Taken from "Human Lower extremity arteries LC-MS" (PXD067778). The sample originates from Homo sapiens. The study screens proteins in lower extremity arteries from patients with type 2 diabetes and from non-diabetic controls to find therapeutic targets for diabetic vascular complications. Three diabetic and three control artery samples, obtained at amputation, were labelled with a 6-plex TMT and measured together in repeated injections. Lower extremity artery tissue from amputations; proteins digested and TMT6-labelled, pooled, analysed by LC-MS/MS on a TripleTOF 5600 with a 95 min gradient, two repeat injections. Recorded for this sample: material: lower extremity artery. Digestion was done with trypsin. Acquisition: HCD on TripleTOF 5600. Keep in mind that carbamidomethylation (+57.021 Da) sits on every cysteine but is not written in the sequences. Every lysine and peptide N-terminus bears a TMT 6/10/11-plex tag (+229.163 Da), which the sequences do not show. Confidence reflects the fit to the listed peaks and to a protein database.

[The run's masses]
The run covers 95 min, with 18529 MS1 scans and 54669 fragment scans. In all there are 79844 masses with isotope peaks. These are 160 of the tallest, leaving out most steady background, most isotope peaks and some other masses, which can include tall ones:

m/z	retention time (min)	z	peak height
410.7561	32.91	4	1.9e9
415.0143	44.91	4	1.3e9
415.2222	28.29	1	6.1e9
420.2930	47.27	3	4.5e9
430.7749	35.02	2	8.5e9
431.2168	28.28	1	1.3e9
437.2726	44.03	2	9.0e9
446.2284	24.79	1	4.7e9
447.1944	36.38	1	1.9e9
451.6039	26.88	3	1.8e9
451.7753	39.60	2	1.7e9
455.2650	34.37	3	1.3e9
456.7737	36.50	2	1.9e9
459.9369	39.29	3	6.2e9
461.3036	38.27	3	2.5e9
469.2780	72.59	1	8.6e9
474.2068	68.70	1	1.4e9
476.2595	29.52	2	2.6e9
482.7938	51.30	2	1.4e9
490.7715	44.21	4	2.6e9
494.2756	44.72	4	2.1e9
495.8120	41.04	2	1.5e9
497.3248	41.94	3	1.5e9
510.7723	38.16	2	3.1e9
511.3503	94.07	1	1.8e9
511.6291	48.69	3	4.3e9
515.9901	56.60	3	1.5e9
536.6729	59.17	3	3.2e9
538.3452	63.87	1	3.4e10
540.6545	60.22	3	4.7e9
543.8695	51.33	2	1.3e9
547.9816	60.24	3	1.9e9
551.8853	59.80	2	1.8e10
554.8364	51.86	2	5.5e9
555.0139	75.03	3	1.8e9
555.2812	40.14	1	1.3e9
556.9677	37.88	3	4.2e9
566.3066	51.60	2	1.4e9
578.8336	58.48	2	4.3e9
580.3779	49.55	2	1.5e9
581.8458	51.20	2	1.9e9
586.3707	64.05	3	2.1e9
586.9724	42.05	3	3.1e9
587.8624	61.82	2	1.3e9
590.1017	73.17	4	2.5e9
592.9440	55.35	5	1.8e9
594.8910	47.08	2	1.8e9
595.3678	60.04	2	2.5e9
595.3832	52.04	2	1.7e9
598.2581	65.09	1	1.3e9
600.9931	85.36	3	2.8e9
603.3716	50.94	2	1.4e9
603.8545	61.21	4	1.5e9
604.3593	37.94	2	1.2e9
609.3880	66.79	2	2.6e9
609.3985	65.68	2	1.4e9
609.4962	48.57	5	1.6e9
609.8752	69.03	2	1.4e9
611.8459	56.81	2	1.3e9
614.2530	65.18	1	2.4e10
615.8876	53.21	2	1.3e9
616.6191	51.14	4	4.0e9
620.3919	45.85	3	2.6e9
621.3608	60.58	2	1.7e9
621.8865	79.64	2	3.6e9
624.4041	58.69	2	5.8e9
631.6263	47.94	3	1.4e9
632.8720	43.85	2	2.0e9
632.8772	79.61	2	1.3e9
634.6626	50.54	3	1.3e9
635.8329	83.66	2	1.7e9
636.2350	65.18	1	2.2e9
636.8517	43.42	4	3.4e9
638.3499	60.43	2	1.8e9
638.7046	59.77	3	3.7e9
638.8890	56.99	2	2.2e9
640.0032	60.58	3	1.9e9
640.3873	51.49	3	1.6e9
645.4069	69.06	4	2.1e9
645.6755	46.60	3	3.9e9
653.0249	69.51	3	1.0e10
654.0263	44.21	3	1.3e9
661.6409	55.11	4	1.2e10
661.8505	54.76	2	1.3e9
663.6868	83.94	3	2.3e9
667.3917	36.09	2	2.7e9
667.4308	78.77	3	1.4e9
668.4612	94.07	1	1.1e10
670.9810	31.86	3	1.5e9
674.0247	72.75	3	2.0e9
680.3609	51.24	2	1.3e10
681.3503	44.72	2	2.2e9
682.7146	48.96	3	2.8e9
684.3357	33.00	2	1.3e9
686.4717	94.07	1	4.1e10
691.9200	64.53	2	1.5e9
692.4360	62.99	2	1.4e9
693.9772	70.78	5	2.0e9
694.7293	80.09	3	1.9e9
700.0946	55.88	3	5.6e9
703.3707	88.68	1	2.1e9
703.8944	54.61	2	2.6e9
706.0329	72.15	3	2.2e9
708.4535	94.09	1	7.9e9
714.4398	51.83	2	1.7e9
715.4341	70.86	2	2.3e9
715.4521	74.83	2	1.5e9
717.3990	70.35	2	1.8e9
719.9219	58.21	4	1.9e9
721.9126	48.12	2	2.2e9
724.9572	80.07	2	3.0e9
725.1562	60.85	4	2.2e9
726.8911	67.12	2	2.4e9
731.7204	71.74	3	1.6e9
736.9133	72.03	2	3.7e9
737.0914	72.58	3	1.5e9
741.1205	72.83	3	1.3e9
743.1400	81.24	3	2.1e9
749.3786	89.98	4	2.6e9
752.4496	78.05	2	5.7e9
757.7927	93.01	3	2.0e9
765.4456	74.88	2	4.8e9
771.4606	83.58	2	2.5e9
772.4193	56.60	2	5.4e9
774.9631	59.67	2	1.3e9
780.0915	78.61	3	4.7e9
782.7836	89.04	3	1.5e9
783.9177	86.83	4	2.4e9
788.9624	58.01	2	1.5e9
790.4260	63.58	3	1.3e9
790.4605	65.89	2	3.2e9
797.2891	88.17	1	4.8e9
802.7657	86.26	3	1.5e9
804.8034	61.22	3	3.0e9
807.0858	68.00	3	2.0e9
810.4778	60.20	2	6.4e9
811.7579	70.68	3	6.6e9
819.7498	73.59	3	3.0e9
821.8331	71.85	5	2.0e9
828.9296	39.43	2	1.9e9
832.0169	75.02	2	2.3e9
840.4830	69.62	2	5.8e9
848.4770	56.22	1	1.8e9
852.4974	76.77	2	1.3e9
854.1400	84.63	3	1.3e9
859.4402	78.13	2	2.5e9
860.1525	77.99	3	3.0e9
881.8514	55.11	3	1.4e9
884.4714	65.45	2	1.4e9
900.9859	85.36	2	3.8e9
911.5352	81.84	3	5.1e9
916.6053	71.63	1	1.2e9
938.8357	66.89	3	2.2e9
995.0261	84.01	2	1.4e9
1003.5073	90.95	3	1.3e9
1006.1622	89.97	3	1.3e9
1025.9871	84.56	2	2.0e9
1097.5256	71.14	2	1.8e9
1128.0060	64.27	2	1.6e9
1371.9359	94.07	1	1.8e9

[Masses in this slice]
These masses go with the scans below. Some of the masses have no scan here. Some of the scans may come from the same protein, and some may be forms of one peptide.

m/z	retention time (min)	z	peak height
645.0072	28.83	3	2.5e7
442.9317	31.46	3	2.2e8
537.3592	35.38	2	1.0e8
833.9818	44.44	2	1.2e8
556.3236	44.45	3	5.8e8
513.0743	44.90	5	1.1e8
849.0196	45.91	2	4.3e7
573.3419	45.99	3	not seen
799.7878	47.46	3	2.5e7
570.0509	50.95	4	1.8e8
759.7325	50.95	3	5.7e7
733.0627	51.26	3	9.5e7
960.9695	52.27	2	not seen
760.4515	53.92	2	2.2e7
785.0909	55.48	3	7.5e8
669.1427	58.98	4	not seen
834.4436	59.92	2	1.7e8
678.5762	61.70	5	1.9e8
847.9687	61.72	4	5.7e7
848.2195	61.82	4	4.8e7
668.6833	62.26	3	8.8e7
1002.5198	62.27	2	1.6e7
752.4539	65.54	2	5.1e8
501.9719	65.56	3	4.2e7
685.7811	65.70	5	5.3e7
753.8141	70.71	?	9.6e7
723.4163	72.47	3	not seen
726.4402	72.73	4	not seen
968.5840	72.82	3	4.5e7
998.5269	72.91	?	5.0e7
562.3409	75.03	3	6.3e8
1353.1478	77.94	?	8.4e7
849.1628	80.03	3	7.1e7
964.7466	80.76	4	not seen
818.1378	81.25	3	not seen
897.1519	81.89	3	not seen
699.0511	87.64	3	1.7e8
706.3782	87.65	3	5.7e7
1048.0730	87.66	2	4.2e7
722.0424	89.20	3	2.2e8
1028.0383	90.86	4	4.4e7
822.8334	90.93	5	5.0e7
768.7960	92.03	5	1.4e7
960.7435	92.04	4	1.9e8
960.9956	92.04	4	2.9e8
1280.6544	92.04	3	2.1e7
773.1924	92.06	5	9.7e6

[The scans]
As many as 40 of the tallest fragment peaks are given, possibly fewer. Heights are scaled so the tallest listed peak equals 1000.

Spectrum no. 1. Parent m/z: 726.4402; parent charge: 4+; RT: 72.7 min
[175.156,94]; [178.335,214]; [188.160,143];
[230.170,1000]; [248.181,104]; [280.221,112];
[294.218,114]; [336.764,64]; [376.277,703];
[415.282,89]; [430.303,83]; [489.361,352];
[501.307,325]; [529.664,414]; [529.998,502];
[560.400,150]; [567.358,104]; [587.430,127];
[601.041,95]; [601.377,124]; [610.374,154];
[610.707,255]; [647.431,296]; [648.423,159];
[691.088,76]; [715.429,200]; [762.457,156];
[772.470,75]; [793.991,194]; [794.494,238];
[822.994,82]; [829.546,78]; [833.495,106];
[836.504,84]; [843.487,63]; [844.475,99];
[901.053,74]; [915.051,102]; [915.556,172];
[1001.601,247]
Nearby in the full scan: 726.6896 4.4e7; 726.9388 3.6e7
Top hit: KLEGDLKDLELQADSAIK, confident
Interpreted peaks: y1 (376.277), y2 (489.361), y3 (560.400), y4 (647.431), y5 (762.457), y6 (833.495), b1 (587.430), b1(2+) (294.218), b3(2+) (415.282), b5 (1001.601), b5(2+) (501.307), b8(2+) (793.991), b8(3+) (529.664), b9(3+) (567.358), b10(2+) (915.051), b10(3+) (610.374), tag ion (230.170), b8(3+)+i (529.998), b10(3+)+i (610.707), b8(2+)+i (794.494), b10(2+)+i (915.556)

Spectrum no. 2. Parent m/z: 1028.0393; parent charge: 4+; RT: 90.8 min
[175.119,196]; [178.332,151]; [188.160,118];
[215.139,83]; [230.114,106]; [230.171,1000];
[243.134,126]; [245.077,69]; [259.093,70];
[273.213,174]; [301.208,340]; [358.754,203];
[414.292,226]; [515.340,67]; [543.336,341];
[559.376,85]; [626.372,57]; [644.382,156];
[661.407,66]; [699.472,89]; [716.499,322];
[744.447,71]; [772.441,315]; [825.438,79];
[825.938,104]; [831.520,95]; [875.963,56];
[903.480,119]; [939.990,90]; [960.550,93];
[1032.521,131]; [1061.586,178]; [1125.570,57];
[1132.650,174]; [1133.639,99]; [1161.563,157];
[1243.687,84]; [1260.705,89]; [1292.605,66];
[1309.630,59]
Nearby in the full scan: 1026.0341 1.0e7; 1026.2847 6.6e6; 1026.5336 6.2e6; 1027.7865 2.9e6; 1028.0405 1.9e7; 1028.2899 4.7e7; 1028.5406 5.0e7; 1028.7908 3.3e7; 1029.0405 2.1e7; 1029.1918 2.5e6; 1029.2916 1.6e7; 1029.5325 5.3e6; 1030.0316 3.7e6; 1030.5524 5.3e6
Top hit: ALETQMEEMKTQLEELEDELQATEDAKLR, confident
Interpreted peaks: y1 (175.119), y4 (716.499), y4(2+) (358.754), y5 (831.520), y8 (1132.650), y9 (1260.705), b1 (301.208), b2 (414.292), b3 (543.336), b4 (644.382), b5 (772.441), b6 (903.480), b7 (1032.521), b8 (1161.563), b9 (1292.605), b10(2+) (825.438), b11(2+) (875.963), b12(2+) (939.990), b15(2+) (1125.570), y4-17 (699.472), y9-17 (1243.687), b4-18 (626.372), a1 (273.213), a3 (515.340), a5 (744.447), internal LE-28 (215.139), internal TQ (230.114), internal LE (243.134), internal ED (245.077), internal EE (259.093), tag ion (230.171), b10(2+)+i (825.938)

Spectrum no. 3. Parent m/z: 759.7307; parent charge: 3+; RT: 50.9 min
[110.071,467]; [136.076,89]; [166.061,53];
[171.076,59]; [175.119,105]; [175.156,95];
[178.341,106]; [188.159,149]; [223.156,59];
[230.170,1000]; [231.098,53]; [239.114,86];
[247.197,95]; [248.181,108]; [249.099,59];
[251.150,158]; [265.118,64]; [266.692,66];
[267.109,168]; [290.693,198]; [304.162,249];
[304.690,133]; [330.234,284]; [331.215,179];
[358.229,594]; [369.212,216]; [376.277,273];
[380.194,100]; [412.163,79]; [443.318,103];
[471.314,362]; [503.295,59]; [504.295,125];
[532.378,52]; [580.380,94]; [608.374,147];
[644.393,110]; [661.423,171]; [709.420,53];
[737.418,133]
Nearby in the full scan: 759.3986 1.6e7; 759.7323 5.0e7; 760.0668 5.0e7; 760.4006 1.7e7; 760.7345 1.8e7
Top hit: QLHEYETELEDERK, confident
Interpreted peaks: y1 (376.277), y2 (532.378), y2(2+) (266.692), y3 (661.423), y3(2+) (331.215), b1 (358.229), b2 (471.314), b3 (608.374), b3(2+) (304.690), b4 (737.418), b4(2+) (369.212), y3-17 (644.393), a1 (330.234), a2 (443.318), a3 (580.380), a4 (709.420), internal LH-28 (223.156), internal ET (231.098), internal HE-28 (239.114), internal HE-18 (249.099), internal LH (251.150), internal HE (267.109), internal LHE (380.194), immonium H (110.071), immonium Y (136.076), tag ion (230.170)

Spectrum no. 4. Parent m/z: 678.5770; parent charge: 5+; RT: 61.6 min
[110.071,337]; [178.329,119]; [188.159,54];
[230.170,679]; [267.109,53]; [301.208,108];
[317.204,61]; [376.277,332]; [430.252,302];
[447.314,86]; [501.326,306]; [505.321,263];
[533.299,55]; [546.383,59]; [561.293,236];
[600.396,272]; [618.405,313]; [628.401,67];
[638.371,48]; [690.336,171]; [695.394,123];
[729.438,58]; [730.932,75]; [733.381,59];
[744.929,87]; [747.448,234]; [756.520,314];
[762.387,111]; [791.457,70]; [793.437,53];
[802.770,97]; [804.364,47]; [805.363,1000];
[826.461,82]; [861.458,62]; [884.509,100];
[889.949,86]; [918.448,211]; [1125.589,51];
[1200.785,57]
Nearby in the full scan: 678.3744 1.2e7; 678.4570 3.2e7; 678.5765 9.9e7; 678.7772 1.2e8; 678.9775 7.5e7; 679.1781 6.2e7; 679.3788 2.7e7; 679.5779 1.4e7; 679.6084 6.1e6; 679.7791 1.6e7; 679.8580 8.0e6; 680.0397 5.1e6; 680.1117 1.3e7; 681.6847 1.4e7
Top hit: AEMEDLVSSKDDVGKNVHELEK, confident
Interpreted peaks: y1 (376.277), y2 (505.321), y3 (618.405), y4 (747.448), y5 (884.509), y15(3+) (791.457), b1 (301.208), b2 (430.252), b3 (561.293), b4 (690.336), b5 (805.363), b6 (918.448), b12(2+) (889.949), b16(3+) (802.770), y3-18 (600.396), y4-18 (729.438), a3 (533.299), internal HE (267.109), internal VGKN (628.401), immonium H (110.071), tag ion (230.170)

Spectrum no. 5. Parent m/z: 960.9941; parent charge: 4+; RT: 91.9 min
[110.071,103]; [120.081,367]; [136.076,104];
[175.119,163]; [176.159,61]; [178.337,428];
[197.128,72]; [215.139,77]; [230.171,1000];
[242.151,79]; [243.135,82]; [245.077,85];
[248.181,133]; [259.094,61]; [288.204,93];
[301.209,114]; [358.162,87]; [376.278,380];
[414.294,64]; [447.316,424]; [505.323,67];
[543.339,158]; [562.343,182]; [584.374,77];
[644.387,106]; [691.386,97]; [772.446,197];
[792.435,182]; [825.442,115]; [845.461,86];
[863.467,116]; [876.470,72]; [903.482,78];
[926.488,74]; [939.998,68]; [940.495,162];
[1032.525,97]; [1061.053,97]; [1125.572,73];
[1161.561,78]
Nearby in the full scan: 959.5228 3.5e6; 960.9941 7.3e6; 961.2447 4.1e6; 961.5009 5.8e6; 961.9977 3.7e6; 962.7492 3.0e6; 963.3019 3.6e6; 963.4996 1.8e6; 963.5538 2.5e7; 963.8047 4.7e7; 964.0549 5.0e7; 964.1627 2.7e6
Top hit: ALETQMEEMKTQLEELEDELQATEDAK isolated at M+1, confident
Interpreted peaks: y1 (376.278), y2 (447.316), y3 (562.343), y4 (691.386), y5 (792.435), y6 (863.467), b1 (301.209), b2 (414.294), b3 (543.339), b4 (644.387), b5 (772.446), b6 (903.482), b7 (1032.525), b8 (1161.561), b10(2+) (825.442), b12(2+) (939.998), b14(2+) (1061.053), b15(2+) (1125.572), y6-18 (845.461), internal LE-28 (215.139), internal QL (242.151), internal LE (243.135), internal ED (245.077), internal EE (259.094), internal LED (358.162), tag ion (230.171), b12(2+)+i (940.495)

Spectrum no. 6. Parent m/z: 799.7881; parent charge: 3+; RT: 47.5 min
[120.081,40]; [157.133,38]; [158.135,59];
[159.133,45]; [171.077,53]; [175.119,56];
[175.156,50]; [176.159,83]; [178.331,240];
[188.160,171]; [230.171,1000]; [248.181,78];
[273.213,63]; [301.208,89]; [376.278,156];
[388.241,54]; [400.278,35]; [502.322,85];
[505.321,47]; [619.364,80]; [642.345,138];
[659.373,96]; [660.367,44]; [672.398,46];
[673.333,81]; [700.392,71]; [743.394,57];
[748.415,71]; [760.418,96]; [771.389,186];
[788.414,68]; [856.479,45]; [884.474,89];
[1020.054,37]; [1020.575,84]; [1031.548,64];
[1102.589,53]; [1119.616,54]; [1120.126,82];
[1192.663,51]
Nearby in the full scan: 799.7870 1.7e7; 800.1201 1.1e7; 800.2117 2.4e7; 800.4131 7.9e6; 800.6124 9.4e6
Top hit: ASRDEIFATAKENEK isolated at M+1, confident
Interpreted peaks: y1 (376.278), y2 (505.321), y3 (619.364), y4 (748.415), b1 (301.208), b2 (388.241), b4 (659.373), b5 (788.414), b8 (1119.616), b4-17 (642.345), b5-17 (771.389), b6-17 (884.474), b7-17 (1031.548), b8-17 (1102.589), a1 (273.213), a5 (760.418), immonium F (120.081), tag ion (230.171)

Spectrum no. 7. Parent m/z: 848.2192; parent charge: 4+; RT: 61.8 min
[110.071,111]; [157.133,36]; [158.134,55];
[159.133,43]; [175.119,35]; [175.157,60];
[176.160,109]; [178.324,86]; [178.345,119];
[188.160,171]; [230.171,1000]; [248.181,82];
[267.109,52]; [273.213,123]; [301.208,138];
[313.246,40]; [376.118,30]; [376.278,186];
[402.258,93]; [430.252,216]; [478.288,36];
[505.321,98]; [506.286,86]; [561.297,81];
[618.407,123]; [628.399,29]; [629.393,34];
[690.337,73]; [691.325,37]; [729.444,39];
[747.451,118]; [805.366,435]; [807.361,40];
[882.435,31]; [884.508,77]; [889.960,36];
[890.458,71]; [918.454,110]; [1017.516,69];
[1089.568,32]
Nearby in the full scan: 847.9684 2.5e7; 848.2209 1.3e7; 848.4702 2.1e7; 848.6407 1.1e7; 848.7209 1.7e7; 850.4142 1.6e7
Top hit: AEMEDLVSSKDDVGKNVHELEK isolated at M+1, confident
Interpreted peaks: y1 (376.278), y2 (505.321), y3 (618.407), y4 (747.451), y5 (884.508), b1 (301.208), b2 (430.252), b3 (561.297), b4 (690.337), b5 (805.366), b6 (918.454), b7 (1017.516), b12(2+) (889.960), y4-18 (729.444), a1 (273.213), a2 (402.258), a6 (890.458), internal HE (267.109), internal MED (376.118), internal VGKN (628.399), immonium H (110.071), tag ion (230.171)

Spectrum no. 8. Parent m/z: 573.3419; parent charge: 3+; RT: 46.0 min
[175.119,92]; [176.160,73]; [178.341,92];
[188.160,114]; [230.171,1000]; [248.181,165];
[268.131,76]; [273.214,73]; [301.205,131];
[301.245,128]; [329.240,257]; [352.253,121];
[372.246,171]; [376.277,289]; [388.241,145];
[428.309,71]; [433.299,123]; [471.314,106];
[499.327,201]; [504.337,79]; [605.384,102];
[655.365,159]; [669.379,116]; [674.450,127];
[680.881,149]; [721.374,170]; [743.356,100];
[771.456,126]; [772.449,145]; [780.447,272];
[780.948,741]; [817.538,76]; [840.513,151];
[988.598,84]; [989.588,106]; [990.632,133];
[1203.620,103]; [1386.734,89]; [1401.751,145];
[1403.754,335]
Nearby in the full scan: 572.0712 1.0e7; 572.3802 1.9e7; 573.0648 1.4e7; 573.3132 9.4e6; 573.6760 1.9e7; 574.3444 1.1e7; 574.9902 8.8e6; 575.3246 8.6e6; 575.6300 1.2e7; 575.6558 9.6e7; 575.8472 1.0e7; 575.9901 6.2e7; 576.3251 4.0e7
Top hit: AAAYDKLEK with a sodium ion in place of a proton (+21.982 Da) (unlocalised), possible
Interpreted peaks: y1 (376.277), b1 (301.205), b2 (372.246), b5 (743.356), a1 (273.214), tag ion (230.171)

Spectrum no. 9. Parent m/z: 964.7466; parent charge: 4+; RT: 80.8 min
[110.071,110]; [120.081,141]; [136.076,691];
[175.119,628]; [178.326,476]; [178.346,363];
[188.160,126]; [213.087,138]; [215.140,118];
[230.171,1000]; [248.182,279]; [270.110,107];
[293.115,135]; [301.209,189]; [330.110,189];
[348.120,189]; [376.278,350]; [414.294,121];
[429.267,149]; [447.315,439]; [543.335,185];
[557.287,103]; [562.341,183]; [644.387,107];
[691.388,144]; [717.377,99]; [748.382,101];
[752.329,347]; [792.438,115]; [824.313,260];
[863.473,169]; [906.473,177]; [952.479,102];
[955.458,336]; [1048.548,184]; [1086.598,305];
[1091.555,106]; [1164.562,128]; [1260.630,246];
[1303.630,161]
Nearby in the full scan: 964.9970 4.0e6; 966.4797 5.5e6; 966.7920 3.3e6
Compared with scan 2, the neutral mass is about 253.17 Da lighter. Recurring here: scan 2's b1, b2, b3 and b4.
Top hit: ALETQM[Oxidation]EEMKTQLEELEDELQATEDAK, likely; ALETQMEEM[Oxidation]KTQLEELEDELQATEDAK, unlikely
The fragments leave the site open.
Interpreted peaks (first sequence): y1 (376.278), y2 (447.315), y3 (562.341), y4 (691.388), y5 (792.438), y6 (863.473), b1 (301.209), b2 (414.294), b3 (543.335), b4 (644.387), y8-18 (1086.598), b18-17(2+) (1303.630), tag ion (230.171)

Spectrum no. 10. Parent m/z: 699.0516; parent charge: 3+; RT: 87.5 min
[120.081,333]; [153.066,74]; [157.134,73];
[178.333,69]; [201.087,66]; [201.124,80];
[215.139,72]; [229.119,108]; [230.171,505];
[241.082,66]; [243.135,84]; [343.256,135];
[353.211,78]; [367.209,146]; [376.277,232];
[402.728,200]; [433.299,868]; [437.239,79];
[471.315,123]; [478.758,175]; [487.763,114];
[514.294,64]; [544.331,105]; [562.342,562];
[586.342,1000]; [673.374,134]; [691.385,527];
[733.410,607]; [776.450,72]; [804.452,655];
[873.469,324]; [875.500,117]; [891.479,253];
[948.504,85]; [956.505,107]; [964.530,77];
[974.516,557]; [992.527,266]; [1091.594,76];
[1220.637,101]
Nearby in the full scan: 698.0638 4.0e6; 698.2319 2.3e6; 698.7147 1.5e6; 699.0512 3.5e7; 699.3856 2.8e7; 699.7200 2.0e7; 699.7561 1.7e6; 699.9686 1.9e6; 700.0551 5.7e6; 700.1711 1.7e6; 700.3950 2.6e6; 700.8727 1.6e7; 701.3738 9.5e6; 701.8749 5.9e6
Top hit: LQDFASTVEALEEGK, confident
Interpreted peaks: y1 (376.277), y2 (433.299), y3 (562.342), y4 (691.385), y6 (875.500), b1 (343.256), b2 (471.315), b3 (586.342), b4 (733.410), b5 (804.452), b6 (891.479), b7 (992.527), b8 (1091.594), b9 (1220.637), y3-18 (544.331), y4-18 (673.374), b6-18 (873.469), b7-18 (974.516), a5 (776.450), a7 (964.530), internal EA (201.087), internal TV (201.124), internal LE-28 (215.139), internal VE (229.119), internal LE (243.135), immonium F (120.081), tag ion (230.171)

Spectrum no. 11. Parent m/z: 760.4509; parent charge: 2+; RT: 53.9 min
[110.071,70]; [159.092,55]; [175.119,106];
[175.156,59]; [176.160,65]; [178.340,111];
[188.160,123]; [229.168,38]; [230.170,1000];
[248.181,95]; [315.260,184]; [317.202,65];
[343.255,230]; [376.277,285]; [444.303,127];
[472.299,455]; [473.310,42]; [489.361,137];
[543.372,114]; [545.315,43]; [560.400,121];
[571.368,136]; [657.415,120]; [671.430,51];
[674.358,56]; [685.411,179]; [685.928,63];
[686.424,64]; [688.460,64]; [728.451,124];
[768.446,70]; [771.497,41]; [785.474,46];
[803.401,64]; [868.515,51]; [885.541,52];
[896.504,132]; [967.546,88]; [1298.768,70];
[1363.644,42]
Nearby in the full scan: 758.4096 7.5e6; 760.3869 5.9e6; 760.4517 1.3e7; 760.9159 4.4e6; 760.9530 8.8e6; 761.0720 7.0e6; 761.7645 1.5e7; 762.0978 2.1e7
Top hit: LEVNM[Oxidation]QALK, confident
Interpreted peaks: y1 (376.277), y2 (489.361), y3 (560.400), y4 (688.460), b1 (343.255), b2 (472.299), b3 (571.368), b4 (685.411), y4-17 (671.430), y5-64 (771.497), y6-64 (885.541), b5-64 (768.446), b6-64 (896.504), b7-64 (967.546), a1 (315.260), a2 (444.303), a3 (543.372), a4 (657.415), precursor-64(2+) (728.451), tag ion (230.170)

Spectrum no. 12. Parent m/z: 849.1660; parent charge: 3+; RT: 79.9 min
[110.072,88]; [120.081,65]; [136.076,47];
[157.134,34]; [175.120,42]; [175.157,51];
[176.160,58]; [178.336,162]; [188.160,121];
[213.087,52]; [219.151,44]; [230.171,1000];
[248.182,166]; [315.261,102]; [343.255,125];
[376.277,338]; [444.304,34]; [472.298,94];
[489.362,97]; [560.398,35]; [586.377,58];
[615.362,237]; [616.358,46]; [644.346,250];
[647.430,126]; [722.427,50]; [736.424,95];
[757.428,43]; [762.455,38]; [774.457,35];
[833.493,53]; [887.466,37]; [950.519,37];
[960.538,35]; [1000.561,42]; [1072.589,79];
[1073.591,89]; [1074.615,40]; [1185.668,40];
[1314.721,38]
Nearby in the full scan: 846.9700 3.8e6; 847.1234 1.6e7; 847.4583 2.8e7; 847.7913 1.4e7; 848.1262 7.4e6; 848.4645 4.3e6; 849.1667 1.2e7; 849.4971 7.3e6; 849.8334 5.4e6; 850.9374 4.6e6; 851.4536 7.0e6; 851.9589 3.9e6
Compared with scan 1, this peptide measures about 357.26 Da lighter. Shared peaks include that scan's y1, y2, y3, y4, y5 and y6. Moved by the same mass, divided by the ion's charge: that scan's b5 to 644.346 (b4 here), b8(2+) to 615.362 (b7(2+) here), b10(2+) to 736.424 (b9(2+) here).
Top hit: LEGDLKDLELQADSAIK, confident
Interpreted peaks: y1 (376.277), y2 (489.362), y3 (560.398), y4 (647.430), y5 (762.455), y6 (833.493), b1 (343.255), b2 (472.298), b4 (644.346), b5 (757.428), b7(2+) (615.362), b9(2+) (736.424), y9-18 (1185.668), y14-17(2+) (1000.561), a1 (315.261), a2 (444.304), internal DLK (586.377), tag ion (230.171)

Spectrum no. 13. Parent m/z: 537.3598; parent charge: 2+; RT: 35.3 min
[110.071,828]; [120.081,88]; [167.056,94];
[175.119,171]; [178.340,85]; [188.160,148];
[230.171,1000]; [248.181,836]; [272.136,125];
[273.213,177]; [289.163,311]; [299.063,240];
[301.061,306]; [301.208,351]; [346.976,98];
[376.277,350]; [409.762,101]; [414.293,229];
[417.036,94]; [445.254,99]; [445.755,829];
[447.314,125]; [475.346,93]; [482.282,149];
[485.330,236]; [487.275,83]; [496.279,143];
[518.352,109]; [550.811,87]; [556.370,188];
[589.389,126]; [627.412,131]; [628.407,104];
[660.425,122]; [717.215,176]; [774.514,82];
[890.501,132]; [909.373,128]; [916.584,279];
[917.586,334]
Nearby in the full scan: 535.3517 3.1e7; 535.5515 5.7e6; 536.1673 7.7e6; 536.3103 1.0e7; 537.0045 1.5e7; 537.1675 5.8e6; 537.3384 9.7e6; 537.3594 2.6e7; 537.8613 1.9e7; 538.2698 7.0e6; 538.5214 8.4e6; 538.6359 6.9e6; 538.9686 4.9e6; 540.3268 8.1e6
Top hit: ALAAAAK, confident
Interpreted peaks: y1 (376.277), y2 (447.314), y3 (518.352), y4 (589.389), y5 (660.425), b1 (301.208), b2 (414.293), b3 (485.330), b4 (556.370), a1 (273.213), tag ion (230.171)

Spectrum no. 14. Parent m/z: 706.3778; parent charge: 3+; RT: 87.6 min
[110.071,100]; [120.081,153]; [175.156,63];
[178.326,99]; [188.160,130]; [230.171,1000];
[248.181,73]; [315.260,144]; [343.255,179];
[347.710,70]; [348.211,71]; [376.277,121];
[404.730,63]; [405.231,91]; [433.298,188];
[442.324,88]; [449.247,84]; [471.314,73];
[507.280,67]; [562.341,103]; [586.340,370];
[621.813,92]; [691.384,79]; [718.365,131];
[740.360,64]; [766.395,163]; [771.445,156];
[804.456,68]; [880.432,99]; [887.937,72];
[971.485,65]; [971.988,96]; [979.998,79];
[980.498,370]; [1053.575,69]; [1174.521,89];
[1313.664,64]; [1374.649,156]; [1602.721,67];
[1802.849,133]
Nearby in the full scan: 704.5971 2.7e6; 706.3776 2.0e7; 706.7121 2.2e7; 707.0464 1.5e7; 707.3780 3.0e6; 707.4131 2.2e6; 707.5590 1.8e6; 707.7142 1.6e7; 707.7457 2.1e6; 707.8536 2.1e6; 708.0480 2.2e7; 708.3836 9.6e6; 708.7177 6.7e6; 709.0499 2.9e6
Compared with scan 10, the neutral mass is about 21.98 Da heavier. Shared peaks include that scan's b1, b2, b3, y1, y2, y3 and y4.
Top hit: LQDFASTVEALEEGK with a sodium ion in place of a proton (+21.982 Da); the site is not settled, probable
Interpreted peaks: y1 (376.277), y2 (433.298), y3 (562.341), y4 (691.384), y12(2+) (766.395), y14(2+) (887.937), b1 (343.255), b2 (471.314), b3 (586.340), b10 (1313.664), a1 (315.260), immonium F (120.081), tag ion (230.171)

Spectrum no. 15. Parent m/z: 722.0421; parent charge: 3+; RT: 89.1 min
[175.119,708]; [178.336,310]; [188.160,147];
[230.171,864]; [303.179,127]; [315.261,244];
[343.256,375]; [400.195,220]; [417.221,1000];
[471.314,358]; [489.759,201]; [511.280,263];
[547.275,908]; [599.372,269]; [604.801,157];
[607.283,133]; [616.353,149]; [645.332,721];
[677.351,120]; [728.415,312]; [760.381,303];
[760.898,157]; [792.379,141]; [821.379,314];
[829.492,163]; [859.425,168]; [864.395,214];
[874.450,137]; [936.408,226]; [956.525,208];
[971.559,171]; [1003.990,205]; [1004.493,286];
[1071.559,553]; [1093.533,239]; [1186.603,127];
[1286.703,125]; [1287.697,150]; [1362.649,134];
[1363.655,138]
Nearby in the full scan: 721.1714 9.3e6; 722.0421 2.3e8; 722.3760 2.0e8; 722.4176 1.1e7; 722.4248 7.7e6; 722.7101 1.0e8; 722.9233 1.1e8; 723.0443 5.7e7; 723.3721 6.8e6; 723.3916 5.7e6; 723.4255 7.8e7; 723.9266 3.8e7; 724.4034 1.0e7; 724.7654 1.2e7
Top hit: unassigned

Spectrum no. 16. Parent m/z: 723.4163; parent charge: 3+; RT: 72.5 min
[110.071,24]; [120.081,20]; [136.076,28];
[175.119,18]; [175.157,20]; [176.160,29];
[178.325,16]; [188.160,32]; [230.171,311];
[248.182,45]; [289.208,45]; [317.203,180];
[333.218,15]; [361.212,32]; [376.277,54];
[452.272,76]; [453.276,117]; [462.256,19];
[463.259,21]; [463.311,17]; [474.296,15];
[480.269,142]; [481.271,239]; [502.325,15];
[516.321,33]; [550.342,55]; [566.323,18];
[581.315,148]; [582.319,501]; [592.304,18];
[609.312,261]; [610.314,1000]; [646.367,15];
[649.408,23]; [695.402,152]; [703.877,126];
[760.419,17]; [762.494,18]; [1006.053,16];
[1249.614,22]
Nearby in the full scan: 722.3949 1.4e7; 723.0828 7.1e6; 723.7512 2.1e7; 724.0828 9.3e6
Top hit: MLKAEMEDLVSSK, probable
Interpreted peaks: y1 (376.277), y2 (463.311), y3 (550.342), y4 (649.408), y5 (762.494), b1 (361.212), b2 (474.296), b5(2+) (516.321), b7(2+) (646.367), b8(2+) (703.877), b9(2+) (760.419), y9-17 (1249.614), a1 (333.218), tag ion (230.171)

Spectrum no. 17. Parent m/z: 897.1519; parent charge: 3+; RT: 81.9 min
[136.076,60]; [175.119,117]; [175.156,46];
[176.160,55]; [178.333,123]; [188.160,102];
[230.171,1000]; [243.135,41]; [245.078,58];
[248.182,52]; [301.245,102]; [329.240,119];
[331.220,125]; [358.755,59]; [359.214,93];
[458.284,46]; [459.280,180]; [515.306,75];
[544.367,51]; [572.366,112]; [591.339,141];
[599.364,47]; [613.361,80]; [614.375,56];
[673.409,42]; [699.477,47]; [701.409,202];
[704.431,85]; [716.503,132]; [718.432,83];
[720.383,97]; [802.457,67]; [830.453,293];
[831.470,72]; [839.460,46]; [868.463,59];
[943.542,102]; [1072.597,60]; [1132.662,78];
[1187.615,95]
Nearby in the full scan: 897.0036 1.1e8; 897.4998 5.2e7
Against scan 2, this peptide measures about 1419.69 Da lighter. Shared peaks include scan 2's y1, y4, y4(2+) and y8.
Top hit: TQLEELEDELQATEDAKLR, confident
Interpreted peaks: y1 (175.119), y4 (716.503), y4(2+) (358.755), y8 (1132.662), b1 (331.220), b2 (459.280), b3 (572.366), b4 (701.409), b5 (830.453), b6 (943.542), b8 (1187.615), y4-17 (699.477), a3 (544.367), a4 (673.409), a5 (802.457), tag ion (230.171)

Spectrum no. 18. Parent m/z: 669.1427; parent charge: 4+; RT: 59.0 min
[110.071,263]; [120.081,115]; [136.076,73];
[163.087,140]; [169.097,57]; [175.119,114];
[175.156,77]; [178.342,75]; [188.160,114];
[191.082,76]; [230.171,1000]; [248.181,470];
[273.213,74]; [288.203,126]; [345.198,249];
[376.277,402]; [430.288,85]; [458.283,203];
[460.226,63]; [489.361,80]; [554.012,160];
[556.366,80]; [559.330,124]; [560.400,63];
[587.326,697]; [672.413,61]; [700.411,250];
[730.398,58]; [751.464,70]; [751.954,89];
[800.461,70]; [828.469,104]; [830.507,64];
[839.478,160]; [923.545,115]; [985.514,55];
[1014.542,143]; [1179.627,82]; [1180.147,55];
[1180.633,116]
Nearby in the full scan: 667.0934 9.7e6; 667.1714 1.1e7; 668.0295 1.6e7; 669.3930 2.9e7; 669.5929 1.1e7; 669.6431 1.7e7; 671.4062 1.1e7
Top hit: DLELQADSAIKGREEAIK, confident
Interpreted peaks: y1 (376.277), y2 (489.361), y3 (560.400), y11(2+) (830.507), y11(3+) (554.012), y13(2+) (923.545), b1 (345.198), b2 (458.283), b3 (587.326), b4 (700.411), b5 (828.469), b7 (1014.542), y4-17 (672.413), a2 (430.288), a3 (559.330), tag ion (230.171)

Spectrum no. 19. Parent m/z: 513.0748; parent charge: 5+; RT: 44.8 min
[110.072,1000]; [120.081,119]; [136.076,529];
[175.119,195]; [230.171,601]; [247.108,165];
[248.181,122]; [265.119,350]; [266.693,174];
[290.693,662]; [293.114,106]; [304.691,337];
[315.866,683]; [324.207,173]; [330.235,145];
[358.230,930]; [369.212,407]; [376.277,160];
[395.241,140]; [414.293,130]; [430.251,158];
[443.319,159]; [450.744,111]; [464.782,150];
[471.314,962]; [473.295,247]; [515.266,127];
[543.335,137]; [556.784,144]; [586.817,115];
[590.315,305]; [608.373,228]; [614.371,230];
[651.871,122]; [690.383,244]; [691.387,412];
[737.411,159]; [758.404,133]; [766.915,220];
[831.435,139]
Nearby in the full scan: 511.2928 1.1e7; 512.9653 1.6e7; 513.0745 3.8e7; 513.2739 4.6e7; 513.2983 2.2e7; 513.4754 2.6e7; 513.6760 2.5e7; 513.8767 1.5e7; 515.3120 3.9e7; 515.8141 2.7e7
Against scan 3, the neutral mass is about 284.17 Da heavier. The peaks in common include scan 3's b1, b2, b3, b3(2+), b4 and b4(2+). Shifted by that mass, divided by the ion's charge: scan 3's y3(2+) to 473.295 (y5(2+) here).
Top hit: QLHEYETELEDERKQR, confident
Interpreted peaks: y1 (175.119), y5(2+) (473.295), y5(3+) (315.866), y8(2+) (651.871), y10(2+) (766.915), y11(2+) (831.435), b1 (358.230), b2 (471.314), b3 (608.373), b3(2+) (304.691), b4 (737.411), b4(2+) (369.212), b5(2+) (450.744), b6(2+) (515.266), y5-17(2+) (464.782), y7-17(2+) (586.817), y10-17(2+) (758.404), b7-18(2+) (556.784), a1 (330.235), a2 (443.319), internal EY-28 (265.119), internal EY (293.114), immonium H (110.072), immonium Y (136.076), tag ion (230.171)

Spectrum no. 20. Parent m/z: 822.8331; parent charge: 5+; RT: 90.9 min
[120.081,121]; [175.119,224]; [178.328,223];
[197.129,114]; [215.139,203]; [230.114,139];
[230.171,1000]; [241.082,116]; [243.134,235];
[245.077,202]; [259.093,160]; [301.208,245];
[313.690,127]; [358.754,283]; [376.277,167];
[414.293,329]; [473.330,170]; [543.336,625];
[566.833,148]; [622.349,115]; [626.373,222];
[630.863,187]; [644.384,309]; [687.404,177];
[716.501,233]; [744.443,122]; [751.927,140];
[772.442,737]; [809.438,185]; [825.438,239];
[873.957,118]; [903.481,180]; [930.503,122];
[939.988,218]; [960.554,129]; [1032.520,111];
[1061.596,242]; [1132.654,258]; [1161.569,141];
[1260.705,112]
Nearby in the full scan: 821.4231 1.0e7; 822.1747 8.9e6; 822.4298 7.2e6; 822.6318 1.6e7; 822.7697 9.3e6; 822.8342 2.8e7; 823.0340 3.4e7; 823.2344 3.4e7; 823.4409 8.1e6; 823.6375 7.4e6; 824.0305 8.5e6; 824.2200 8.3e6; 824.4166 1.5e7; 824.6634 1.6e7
Top hit: ALETQMEEMKTQLEELEDELQATEDAKLR isolated at M+1, confident
Interpreted peaks: y1 (175.119), y4 (716.501), y4(2+) (358.754), y8 (1132.654), y8(2+) (566.833), y9 (1260.705), y9(2+) (630.863), y10(2+) (687.404), y11(2+) (751.927), y12(2+) (809.438), y13(2+) (873.957), y14(2+) (930.503), b1 (301.208), b2 (414.293), b3 (543.336), b4 (644.384), b5 (772.442), b6 (903.481), b7 (1032.520), b8 (1161.569), b10(2+) (825.438), b12(2+) (939.988), y9-17(2+) (622.349), b4-18 (626.373), a5 (744.443), internal LE-28 (215.139), internal TQ (230.114), internal EE-18 (241.082), internal LE (243.134), internal ED (245.077), internal EE (259.093), tag ion (230.171)

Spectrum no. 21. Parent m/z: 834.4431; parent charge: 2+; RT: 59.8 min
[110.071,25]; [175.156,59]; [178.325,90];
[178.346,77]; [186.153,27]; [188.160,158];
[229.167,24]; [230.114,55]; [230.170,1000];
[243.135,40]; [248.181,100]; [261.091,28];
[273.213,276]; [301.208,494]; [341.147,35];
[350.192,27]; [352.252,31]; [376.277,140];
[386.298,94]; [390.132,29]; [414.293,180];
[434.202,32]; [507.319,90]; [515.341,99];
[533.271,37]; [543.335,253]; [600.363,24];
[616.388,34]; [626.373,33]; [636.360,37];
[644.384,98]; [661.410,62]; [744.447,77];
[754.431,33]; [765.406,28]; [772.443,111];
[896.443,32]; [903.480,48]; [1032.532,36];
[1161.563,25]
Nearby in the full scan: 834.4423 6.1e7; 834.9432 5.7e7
Compared with scan 2, the neutral mass is about 2441.26 Da lighter. Recurring here: that scan's b1, b2, b3, b4, b5, b6, b7 and b8.
Top hit: ALETQMEEMK, confident
Interpreted peaks: y1 (376.277), y2 (507.319), y3 (636.360), y4 (765.406), y5 (896.443), b1 (301.208), b2 (414.293), b3 (543.335), b4 (644.384), b5 (772.443), b6 (903.480), b7 (1032.532), b8 (1161.563), b4-18 (626.373), b5-18 (754.431), a1 (273.213), a2 (386.298), a3 (515.341), a4 (616.388), a5 (744.447), internal TQ (230.114), internal LE (243.135), internal ME (261.091), internal MEE (390.132), tag ion (230.170)

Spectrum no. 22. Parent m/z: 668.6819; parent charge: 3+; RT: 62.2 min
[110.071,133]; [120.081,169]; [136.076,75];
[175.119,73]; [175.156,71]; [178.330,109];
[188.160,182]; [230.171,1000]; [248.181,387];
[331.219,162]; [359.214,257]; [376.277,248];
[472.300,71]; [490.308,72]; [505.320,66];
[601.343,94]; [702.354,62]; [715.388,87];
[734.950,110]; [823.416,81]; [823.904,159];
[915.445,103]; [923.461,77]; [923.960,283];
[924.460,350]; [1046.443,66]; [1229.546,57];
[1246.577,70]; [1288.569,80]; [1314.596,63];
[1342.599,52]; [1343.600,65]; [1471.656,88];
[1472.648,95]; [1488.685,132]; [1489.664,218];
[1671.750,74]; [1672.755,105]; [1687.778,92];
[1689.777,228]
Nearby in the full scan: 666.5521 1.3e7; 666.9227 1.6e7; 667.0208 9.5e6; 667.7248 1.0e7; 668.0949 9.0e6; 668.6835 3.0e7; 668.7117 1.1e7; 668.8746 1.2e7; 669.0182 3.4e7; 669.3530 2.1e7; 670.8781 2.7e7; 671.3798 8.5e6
Top hit: EIENLTQQYEEK, carrying a sodium ion in place of a proton (+21.982 Da) at an undetermined site, probable
Interpreted peaks: y1 (376.277), y2 (505.320), y9(2+) (702.354), y11(2+) (823.416), b1 (359.214), b2 (472.300), b3 (601.343), b4 (715.388), a1 (331.219), immonium Y (136.076), tag ion (230.171)

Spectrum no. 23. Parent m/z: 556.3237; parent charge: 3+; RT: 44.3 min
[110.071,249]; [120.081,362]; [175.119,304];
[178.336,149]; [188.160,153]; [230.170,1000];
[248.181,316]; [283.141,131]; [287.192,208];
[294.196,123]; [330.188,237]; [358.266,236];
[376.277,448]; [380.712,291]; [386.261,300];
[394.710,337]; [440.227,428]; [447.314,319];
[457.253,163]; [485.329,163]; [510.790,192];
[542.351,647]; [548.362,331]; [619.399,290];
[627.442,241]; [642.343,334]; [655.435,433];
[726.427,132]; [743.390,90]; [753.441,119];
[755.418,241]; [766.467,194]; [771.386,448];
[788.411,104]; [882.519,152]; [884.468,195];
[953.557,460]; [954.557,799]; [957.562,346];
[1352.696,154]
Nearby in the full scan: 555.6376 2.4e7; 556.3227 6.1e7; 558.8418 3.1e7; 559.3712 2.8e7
Top hit: ASRDEIFATAK, confident
Interpreted peaks: y1 (376.277), y2 (447.314), y3 (548.362), y4 (619.399), y5 (766.467), b4(2+) (330.188), b5 (788.411), b5(2+) (394.710), y1-18 (358.266), b4-17 (642.343), b5-17 (771.386), b6-17 (884.468), immonium F (120.081), tag ion (230.170)
Probably mixed in: GVVGLPGQR (2+, m/z 556.34): y1 (175.119), b2 (386.261), y4 (457.253), b3 (485.329), b4 (542.351), b5 (655.435), y7 (726.427)

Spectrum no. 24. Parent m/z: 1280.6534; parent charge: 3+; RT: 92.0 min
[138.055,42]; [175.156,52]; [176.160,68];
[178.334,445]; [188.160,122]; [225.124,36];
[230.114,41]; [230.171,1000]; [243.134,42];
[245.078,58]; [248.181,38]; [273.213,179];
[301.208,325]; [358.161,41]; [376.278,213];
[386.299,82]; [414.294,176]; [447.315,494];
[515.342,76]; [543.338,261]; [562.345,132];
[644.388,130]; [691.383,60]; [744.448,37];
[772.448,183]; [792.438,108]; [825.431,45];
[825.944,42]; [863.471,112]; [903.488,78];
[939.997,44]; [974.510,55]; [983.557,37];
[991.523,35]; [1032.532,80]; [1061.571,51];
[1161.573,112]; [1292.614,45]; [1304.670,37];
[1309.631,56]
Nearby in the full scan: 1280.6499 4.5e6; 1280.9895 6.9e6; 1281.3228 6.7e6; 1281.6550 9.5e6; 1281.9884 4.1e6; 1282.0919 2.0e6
Against scan 2, the neutral mass is about 269.19 Da lighter. Shared peaks include scan 2's b4, b5, b6, b7, b8, b9, b10(2+) and b12(2+). Shifted by that mass: scan 2's y4 to 447.315 (y2 here), y8 to 863.471 (y6 here), y9 to 991.523 (y7 here).
Top hit: ALETQMEEMKTQLEELEDELQATEDAK, confident
Interpreted peaks: y1 (376.278), y2 (447.315), y3 (562.345), y4 (691.383), y5 (792.438), y6 (863.471), y7 (991.523), b1 (301.208), b2 (414.294), b3 (543.338), b4 (644.388), b5 (772.448), b6 (903.488), b7 (1032.532), b8 (1161.573), b9 (1292.614), b10(2+) (825.431), b12(2+) (939.997), y7-17 (974.510), a1 (273.213), a2 (386.299), a3 (515.342), a5 (744.448), internal LE-18 (225.124), internal TQ (230.114), internal LE (243.134), internal ED (245.078), internal LED (358.161), tag ion (230.171)

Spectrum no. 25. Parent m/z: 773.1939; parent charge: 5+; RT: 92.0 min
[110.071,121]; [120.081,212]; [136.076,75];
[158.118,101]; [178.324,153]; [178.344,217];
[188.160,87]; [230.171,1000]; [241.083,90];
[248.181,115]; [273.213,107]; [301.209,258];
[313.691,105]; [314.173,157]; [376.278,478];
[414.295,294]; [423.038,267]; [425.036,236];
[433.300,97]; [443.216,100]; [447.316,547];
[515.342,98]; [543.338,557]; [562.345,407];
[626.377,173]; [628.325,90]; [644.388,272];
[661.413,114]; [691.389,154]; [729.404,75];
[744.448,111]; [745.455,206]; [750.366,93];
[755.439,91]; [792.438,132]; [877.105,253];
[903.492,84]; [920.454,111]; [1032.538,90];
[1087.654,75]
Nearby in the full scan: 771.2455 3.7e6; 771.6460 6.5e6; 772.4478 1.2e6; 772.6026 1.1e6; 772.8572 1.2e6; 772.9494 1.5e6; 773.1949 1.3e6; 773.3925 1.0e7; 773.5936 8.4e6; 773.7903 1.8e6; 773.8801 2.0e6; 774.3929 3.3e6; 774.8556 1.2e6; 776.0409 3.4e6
Compared with scan 24, this peptide measures about 21.99 Da heavier. The peaks in common include that scan's b4, b6, b7, y1, y2, y3, y4 and y5.
Top hit: ALETQMEEMKTQLEELEDELQATEDAK and a sodium ion in place of a proton (+21.982 Da), position not fixed by the fragments, probable
Interpreted peaks: y1 (376.278), y2 (447.316), y3 (562.345), y4 (691.389), y5 (792.438), y9(2+) (628.325), y11(2+) (750.366), b1 (301.209), b2 (414.295), b3 (543.338), b4 (644.388), b6 (903.492), b7 (1032.538), b4-18 (626.377), a1 (273.213), a3 (515.342), tag ion (230.171)

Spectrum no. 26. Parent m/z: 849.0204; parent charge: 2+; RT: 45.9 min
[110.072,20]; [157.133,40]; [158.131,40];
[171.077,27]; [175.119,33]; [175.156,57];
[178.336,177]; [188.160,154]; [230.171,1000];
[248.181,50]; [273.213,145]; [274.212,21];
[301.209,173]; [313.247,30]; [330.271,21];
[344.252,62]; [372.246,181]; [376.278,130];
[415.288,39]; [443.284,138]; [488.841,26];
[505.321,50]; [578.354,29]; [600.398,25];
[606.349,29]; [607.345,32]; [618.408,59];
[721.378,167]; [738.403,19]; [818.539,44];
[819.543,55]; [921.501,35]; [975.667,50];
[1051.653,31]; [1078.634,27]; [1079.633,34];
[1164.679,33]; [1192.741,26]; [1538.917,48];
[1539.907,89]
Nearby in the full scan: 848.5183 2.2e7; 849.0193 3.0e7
Top hit: AAAYDKLEK isolated at M+1, confident
Interpreted peaks: y1 (376.278), y2 (505.321), y3 (618.408), y4 (975.667), b1 (301.209), b2 (372.246), b3 (443.284), b4 (606.349), b5 (721.378), b6 (1078.634), y3-18 (600.398), a1 (273.213), a2 (344.252), a3 (415.288), a4 (578.354), tag ion (230.171), b6+i (1079.633)

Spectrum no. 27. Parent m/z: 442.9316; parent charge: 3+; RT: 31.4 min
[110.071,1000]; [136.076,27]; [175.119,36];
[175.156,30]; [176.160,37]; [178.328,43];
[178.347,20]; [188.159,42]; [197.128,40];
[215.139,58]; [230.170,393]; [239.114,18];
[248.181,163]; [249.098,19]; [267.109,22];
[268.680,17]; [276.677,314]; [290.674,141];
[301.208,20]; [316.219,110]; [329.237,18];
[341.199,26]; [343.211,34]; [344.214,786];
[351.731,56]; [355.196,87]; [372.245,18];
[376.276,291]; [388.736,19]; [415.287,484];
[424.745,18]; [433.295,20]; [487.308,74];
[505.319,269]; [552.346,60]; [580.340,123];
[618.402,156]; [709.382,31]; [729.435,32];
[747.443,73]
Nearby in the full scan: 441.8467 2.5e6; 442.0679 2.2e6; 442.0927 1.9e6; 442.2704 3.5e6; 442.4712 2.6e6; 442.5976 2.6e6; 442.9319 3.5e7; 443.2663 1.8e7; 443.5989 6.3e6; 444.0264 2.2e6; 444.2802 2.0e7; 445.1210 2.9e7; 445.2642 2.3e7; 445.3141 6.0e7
Against scan 4, this peptide measures about 2062.08 Da lighter. Recurring here: scan 4's y1, y2, y3 and y4.
Top hit: NVHELEK, confident
Interpreted peaks: y1 (376.276), y2 (505.319), y3 (618.402), y4 (747.443), b1 (344.214), b3 (580.340), b3(2+) (290.674), b4 (709.382), b4(2+) (355.196), y2-18 (487.308), y4-18 (729.435), a1 (316.219), a2 (415.287), a3 (552.346), internal HE-28 (239.114), internal HE-18 (249.098), internal HE (267.109), immonium H (110.071), tag ion (230.170)

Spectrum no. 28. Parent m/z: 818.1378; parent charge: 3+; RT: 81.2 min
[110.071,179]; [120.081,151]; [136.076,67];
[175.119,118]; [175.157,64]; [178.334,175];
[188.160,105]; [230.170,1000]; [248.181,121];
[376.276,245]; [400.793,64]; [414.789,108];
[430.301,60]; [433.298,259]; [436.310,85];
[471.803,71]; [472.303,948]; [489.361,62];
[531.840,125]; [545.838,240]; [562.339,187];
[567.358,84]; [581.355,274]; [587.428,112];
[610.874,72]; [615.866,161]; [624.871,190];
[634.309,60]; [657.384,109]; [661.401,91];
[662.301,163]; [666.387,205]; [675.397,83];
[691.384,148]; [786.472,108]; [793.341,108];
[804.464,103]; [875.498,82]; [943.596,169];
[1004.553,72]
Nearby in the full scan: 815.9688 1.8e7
Compared with scan 10, the neutral mass is about 357.26 Da heavier. Shared peaks include scan 10's y1, y2, y3, y4 and y6. Moved by the same mass: that scan's b3 to 943.596 (b4 here).
Top hit: KLQDFASTVEALEEGK, confident
Interpreted peaks: y1 (376.276), y2 (433.298), y3 (562.339), y4 (691.384), y5 (804.464), y6 (875.498), y7 (1004.553), b1 (587.428), b3(2+) (414.789), b4 (943.596), b4(2+) (472.303), b5(2+) (545.838), b6(2+) (581.355), b7(2+) (624.871), b8(2+) (675.397), b7-18(2+) (615.866), b8-18(2+) (666.387), immonium F (120.081), tag ion (230.170)

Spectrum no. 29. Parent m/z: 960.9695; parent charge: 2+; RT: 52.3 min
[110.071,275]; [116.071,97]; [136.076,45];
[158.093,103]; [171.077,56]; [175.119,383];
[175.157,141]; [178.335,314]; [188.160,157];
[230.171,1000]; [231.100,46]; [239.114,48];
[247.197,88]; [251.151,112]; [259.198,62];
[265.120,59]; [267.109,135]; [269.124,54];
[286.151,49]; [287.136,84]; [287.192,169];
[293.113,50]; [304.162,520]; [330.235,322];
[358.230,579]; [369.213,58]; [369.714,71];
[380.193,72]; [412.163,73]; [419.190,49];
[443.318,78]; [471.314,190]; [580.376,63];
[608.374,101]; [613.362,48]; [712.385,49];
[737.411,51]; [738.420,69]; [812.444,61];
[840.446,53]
Top hit: QLHEYETELEDER isolated at M+1, confident
Interpreted peaks: y1 (175.119), y2 (304.162), y3 (419.190), b1 (358.230), b2 (471.314), b3 (608.374), b4 (737.411), y1-17 (158.093), y2-18 (286.151), y2-17 (287.136), a1 (330.235), a2 (443.318), a3 (580.376), internal ET (231.100), internal HE-28 (239.114), internal LH (251.151), internal EY-28 (265.120), internal HE (267.109), internal EY (293.113), internal LHE (380.193), immonium H (110.071), immonium Y (136.076), tag ion (230.171), b4+i (738.420)

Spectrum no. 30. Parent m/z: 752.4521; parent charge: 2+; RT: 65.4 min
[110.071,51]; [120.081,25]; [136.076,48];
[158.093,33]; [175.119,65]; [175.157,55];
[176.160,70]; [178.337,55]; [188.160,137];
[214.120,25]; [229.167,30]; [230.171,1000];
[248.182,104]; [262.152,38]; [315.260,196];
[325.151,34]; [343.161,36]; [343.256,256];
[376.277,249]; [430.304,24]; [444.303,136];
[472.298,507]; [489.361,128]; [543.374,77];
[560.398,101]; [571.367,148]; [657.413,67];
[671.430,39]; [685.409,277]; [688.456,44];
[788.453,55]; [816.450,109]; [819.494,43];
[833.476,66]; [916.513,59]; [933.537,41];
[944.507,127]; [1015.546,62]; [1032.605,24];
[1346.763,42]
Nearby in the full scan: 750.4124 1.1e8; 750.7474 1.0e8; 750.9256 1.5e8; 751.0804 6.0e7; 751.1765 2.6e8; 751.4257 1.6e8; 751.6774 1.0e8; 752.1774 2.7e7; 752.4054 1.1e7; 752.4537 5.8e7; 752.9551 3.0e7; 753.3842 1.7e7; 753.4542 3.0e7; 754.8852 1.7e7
Relative to scan 11, the neutral mass is about 16.00 Da lighter. The peaks in common include that scan's b1, b2, b3, b4, y1, y2, y3 and y4.
Top hit: LEVNMQALK, confident
Interpreted peaks: y1 (376.277), y2 (489.361), y3 (560.398), y4 (688.456), y5 (819.494), y6 (933.537), y7 (1032.605), b1 (343.256), b2 (472.298), b3 (571.367), b4 (685.409), b5 (816.450), b6 (944.507), b7 (1015.546), y4-17 (671.430), y6-17 (916.513), a1 (315.260), a2 (444.303), a3 (543.374), a4 (657.413), a5 (788.453), internal VN (214.120), internal EVN-18 (325.151), internal EVN (343.161), tag ion (230.171)

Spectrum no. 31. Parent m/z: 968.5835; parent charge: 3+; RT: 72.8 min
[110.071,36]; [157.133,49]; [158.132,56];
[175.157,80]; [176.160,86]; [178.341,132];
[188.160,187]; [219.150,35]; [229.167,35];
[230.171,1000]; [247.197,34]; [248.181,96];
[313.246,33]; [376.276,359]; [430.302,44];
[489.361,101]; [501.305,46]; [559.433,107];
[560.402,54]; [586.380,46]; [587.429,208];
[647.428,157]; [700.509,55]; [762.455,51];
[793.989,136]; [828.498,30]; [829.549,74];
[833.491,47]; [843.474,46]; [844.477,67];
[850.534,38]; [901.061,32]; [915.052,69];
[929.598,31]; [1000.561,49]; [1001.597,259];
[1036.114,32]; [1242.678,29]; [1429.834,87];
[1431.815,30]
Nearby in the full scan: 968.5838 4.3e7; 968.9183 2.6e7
Top hit: KLEGDLKDLELQADSAIK isolated at M+1, probable
Interpreted peaks: y1 (376.276), y2 (489.361), y3 (560.402), y4 (647.428), y5 (762.455), y6 (833.491), b1 (587.429), b2 (700.509), b3 (829.549), b5 (1001.597), b5(2+) (501.305), b8(2+) (793.989), b9(2+) (850.534), b10(2+) (915.052), y14-17(2+) (1000.561), a1 (559.433), tag ion (230.171)

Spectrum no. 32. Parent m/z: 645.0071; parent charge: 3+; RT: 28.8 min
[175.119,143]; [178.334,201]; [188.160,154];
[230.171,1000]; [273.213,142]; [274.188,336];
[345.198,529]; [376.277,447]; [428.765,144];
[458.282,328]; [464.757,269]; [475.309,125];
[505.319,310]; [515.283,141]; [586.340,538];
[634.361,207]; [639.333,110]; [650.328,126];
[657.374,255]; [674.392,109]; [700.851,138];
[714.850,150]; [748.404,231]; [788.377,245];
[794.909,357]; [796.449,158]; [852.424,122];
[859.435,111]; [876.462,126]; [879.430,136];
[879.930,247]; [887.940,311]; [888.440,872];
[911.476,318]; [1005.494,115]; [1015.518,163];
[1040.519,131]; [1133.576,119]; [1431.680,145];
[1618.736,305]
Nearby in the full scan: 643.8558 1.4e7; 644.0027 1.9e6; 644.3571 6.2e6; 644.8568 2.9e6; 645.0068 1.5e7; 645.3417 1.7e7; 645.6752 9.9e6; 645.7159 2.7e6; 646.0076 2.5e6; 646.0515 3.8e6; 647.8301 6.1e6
Top hit: DLQARDEQNEEK, confident
Interpreted peaks: y1 (376.277), y2 (505.319), y3 (634.361), y4 (748.404), y5 (876.462), y11(2+) (794.909), b1 (345.198), b2 (458.282), b3 (586.340), b4 (657.374), b6(2+) (464.757), b9(2+) (650.328), b10(2+) (714.850), y5-17 (859.435), b5-17 (796.449), b6-17 (911.476), b7-17 (1040.519), precursor-17(3+) (639.333), tag ion (230.171)

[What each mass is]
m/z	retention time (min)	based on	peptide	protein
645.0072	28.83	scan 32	DLQARDEQNEEK	MYH11
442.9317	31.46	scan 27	NVHELEK	MYH11 (or a close relative)
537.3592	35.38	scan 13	ALAAAAK	MYH11 (or a close relative)
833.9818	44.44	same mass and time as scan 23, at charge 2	ASRDEIFATAK	MYH11
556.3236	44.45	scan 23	ASRDEIFATAK	MYH11
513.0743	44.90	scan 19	QLHEYETELEDERKQR	MYH11
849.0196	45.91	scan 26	AAAYDKLEK isolated at M+1	MYH11
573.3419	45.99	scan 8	AAAYDKLEK and a sodium ion in place of a proton (+21.982 Da), position not fixed by the fragments (only a guess)	MYH11, if the peptide is right
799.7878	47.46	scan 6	ASRDEIFATAKENEK isolated at M+1	MYH11
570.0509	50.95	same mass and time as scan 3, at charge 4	QLHEYETELEDERK	MYH11
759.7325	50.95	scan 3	QLHEYETELEDERK	MYH11
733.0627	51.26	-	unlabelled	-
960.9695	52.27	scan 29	QLHEYETELEDER isolated at M+1	MYH11
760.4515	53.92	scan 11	LEVNM[Oxidation]QALK	MYH11
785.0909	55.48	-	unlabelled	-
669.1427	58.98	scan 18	DLELQADSAIKGREEAIK	MYH11
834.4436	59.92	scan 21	ALETQMEEMK	MYH11
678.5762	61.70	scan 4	AEMEDLVSSKDDVGKNVHELEK	MYH11
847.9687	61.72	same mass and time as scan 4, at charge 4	AEMEDLVSSKDDVGKNVHELEK	MYH11
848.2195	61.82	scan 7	AEMEDLVSSKDDVGKNVHELEK isolated at M+1	MYH11
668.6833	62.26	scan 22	EIENLTQQYEEK + a sodium ion in place of a proton (+21.982 Da) (site open)	MYH11
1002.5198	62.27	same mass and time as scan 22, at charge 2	EIENLTQQYEEK with a sodium ion in place of a proton (+21.982 Da); the site is not settled	MYH11
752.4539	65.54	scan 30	LEVNMQALK	MYH11
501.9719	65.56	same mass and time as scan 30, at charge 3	LEVNMQALK	MYH11
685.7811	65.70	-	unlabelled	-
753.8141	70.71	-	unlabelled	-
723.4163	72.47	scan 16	MLKAEMEDLVSSK	MYH11
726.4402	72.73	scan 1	KLEGDLKDLELQADSAIK	MYH11
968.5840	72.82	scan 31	KLEGDLKDLELQADSAIK isolated at M+1	MYH11
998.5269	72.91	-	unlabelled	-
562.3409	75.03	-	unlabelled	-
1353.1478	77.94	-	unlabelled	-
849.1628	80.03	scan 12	LEGDLKDLELQADSAIK	MYH11
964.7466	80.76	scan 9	ALETQM[Oxidation]EEMKTQLEELEDELQATEDAK (site uncertain)	MYH11
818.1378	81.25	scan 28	KLQDFASTVEALEEGK	MYH11
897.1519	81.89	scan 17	TQLEELEDELQATEDAKLR	MYH11 (or a close relative)
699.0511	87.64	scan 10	LQDFASTVEALEEGK	MYH11
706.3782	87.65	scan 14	LQDFASTVEALEEGK + a sodium ion in place of a proton (+21.982 Da) (site open)	MYH11
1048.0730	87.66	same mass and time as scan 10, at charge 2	LQDFASTVEALEEGK	MYH11
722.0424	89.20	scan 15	unlabelled	-
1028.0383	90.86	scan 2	ALETQMEEMKTQLEELEDELQATEDAKLR	MYH11
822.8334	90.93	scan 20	ALETQMEEMKTQLEELEDELQATEDAKLR isolated at M+1	MYH11
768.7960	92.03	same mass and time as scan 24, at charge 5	ALETQMEEMKTQLEELEDELQATEDAK	MYH11
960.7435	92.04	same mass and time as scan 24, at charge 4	ALETQMEEMKTQLEELEDELQATEDAK	MYH11
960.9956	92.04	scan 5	ALETQMEEMKTQLEELEDELQATEDAK isolated at M+1	MYH11
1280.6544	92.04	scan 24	ALETQMEEMKTQLEELEDELQATEDAK	MYH11
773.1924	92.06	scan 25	ALETQMEEMKTQLEELEDELQATEDAK + a sodium ion in place of a proton (+21.982 Da) (site open)	MYH11

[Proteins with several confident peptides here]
- Scans 1, 2, 3, 4, 5, 6, 7, 9, 10, 11, 12, 13, 14, 16, 17, 18, 19, 20, 21, 22, 23, 24, 25, 26, 27, 28, 29, 30, 31 and 32: 22 peptides of Myosin-11 (MYH11, P35749). These scans cover residues 1379-1394, 1400-1420, 1508-1532, 1536-1573, 1579-1590, 1597-1619, 1621-1645 and 1666-1680 of its 1972 residues. 3 of the peptides could also come from a close relative. Scan 8 may belong here too.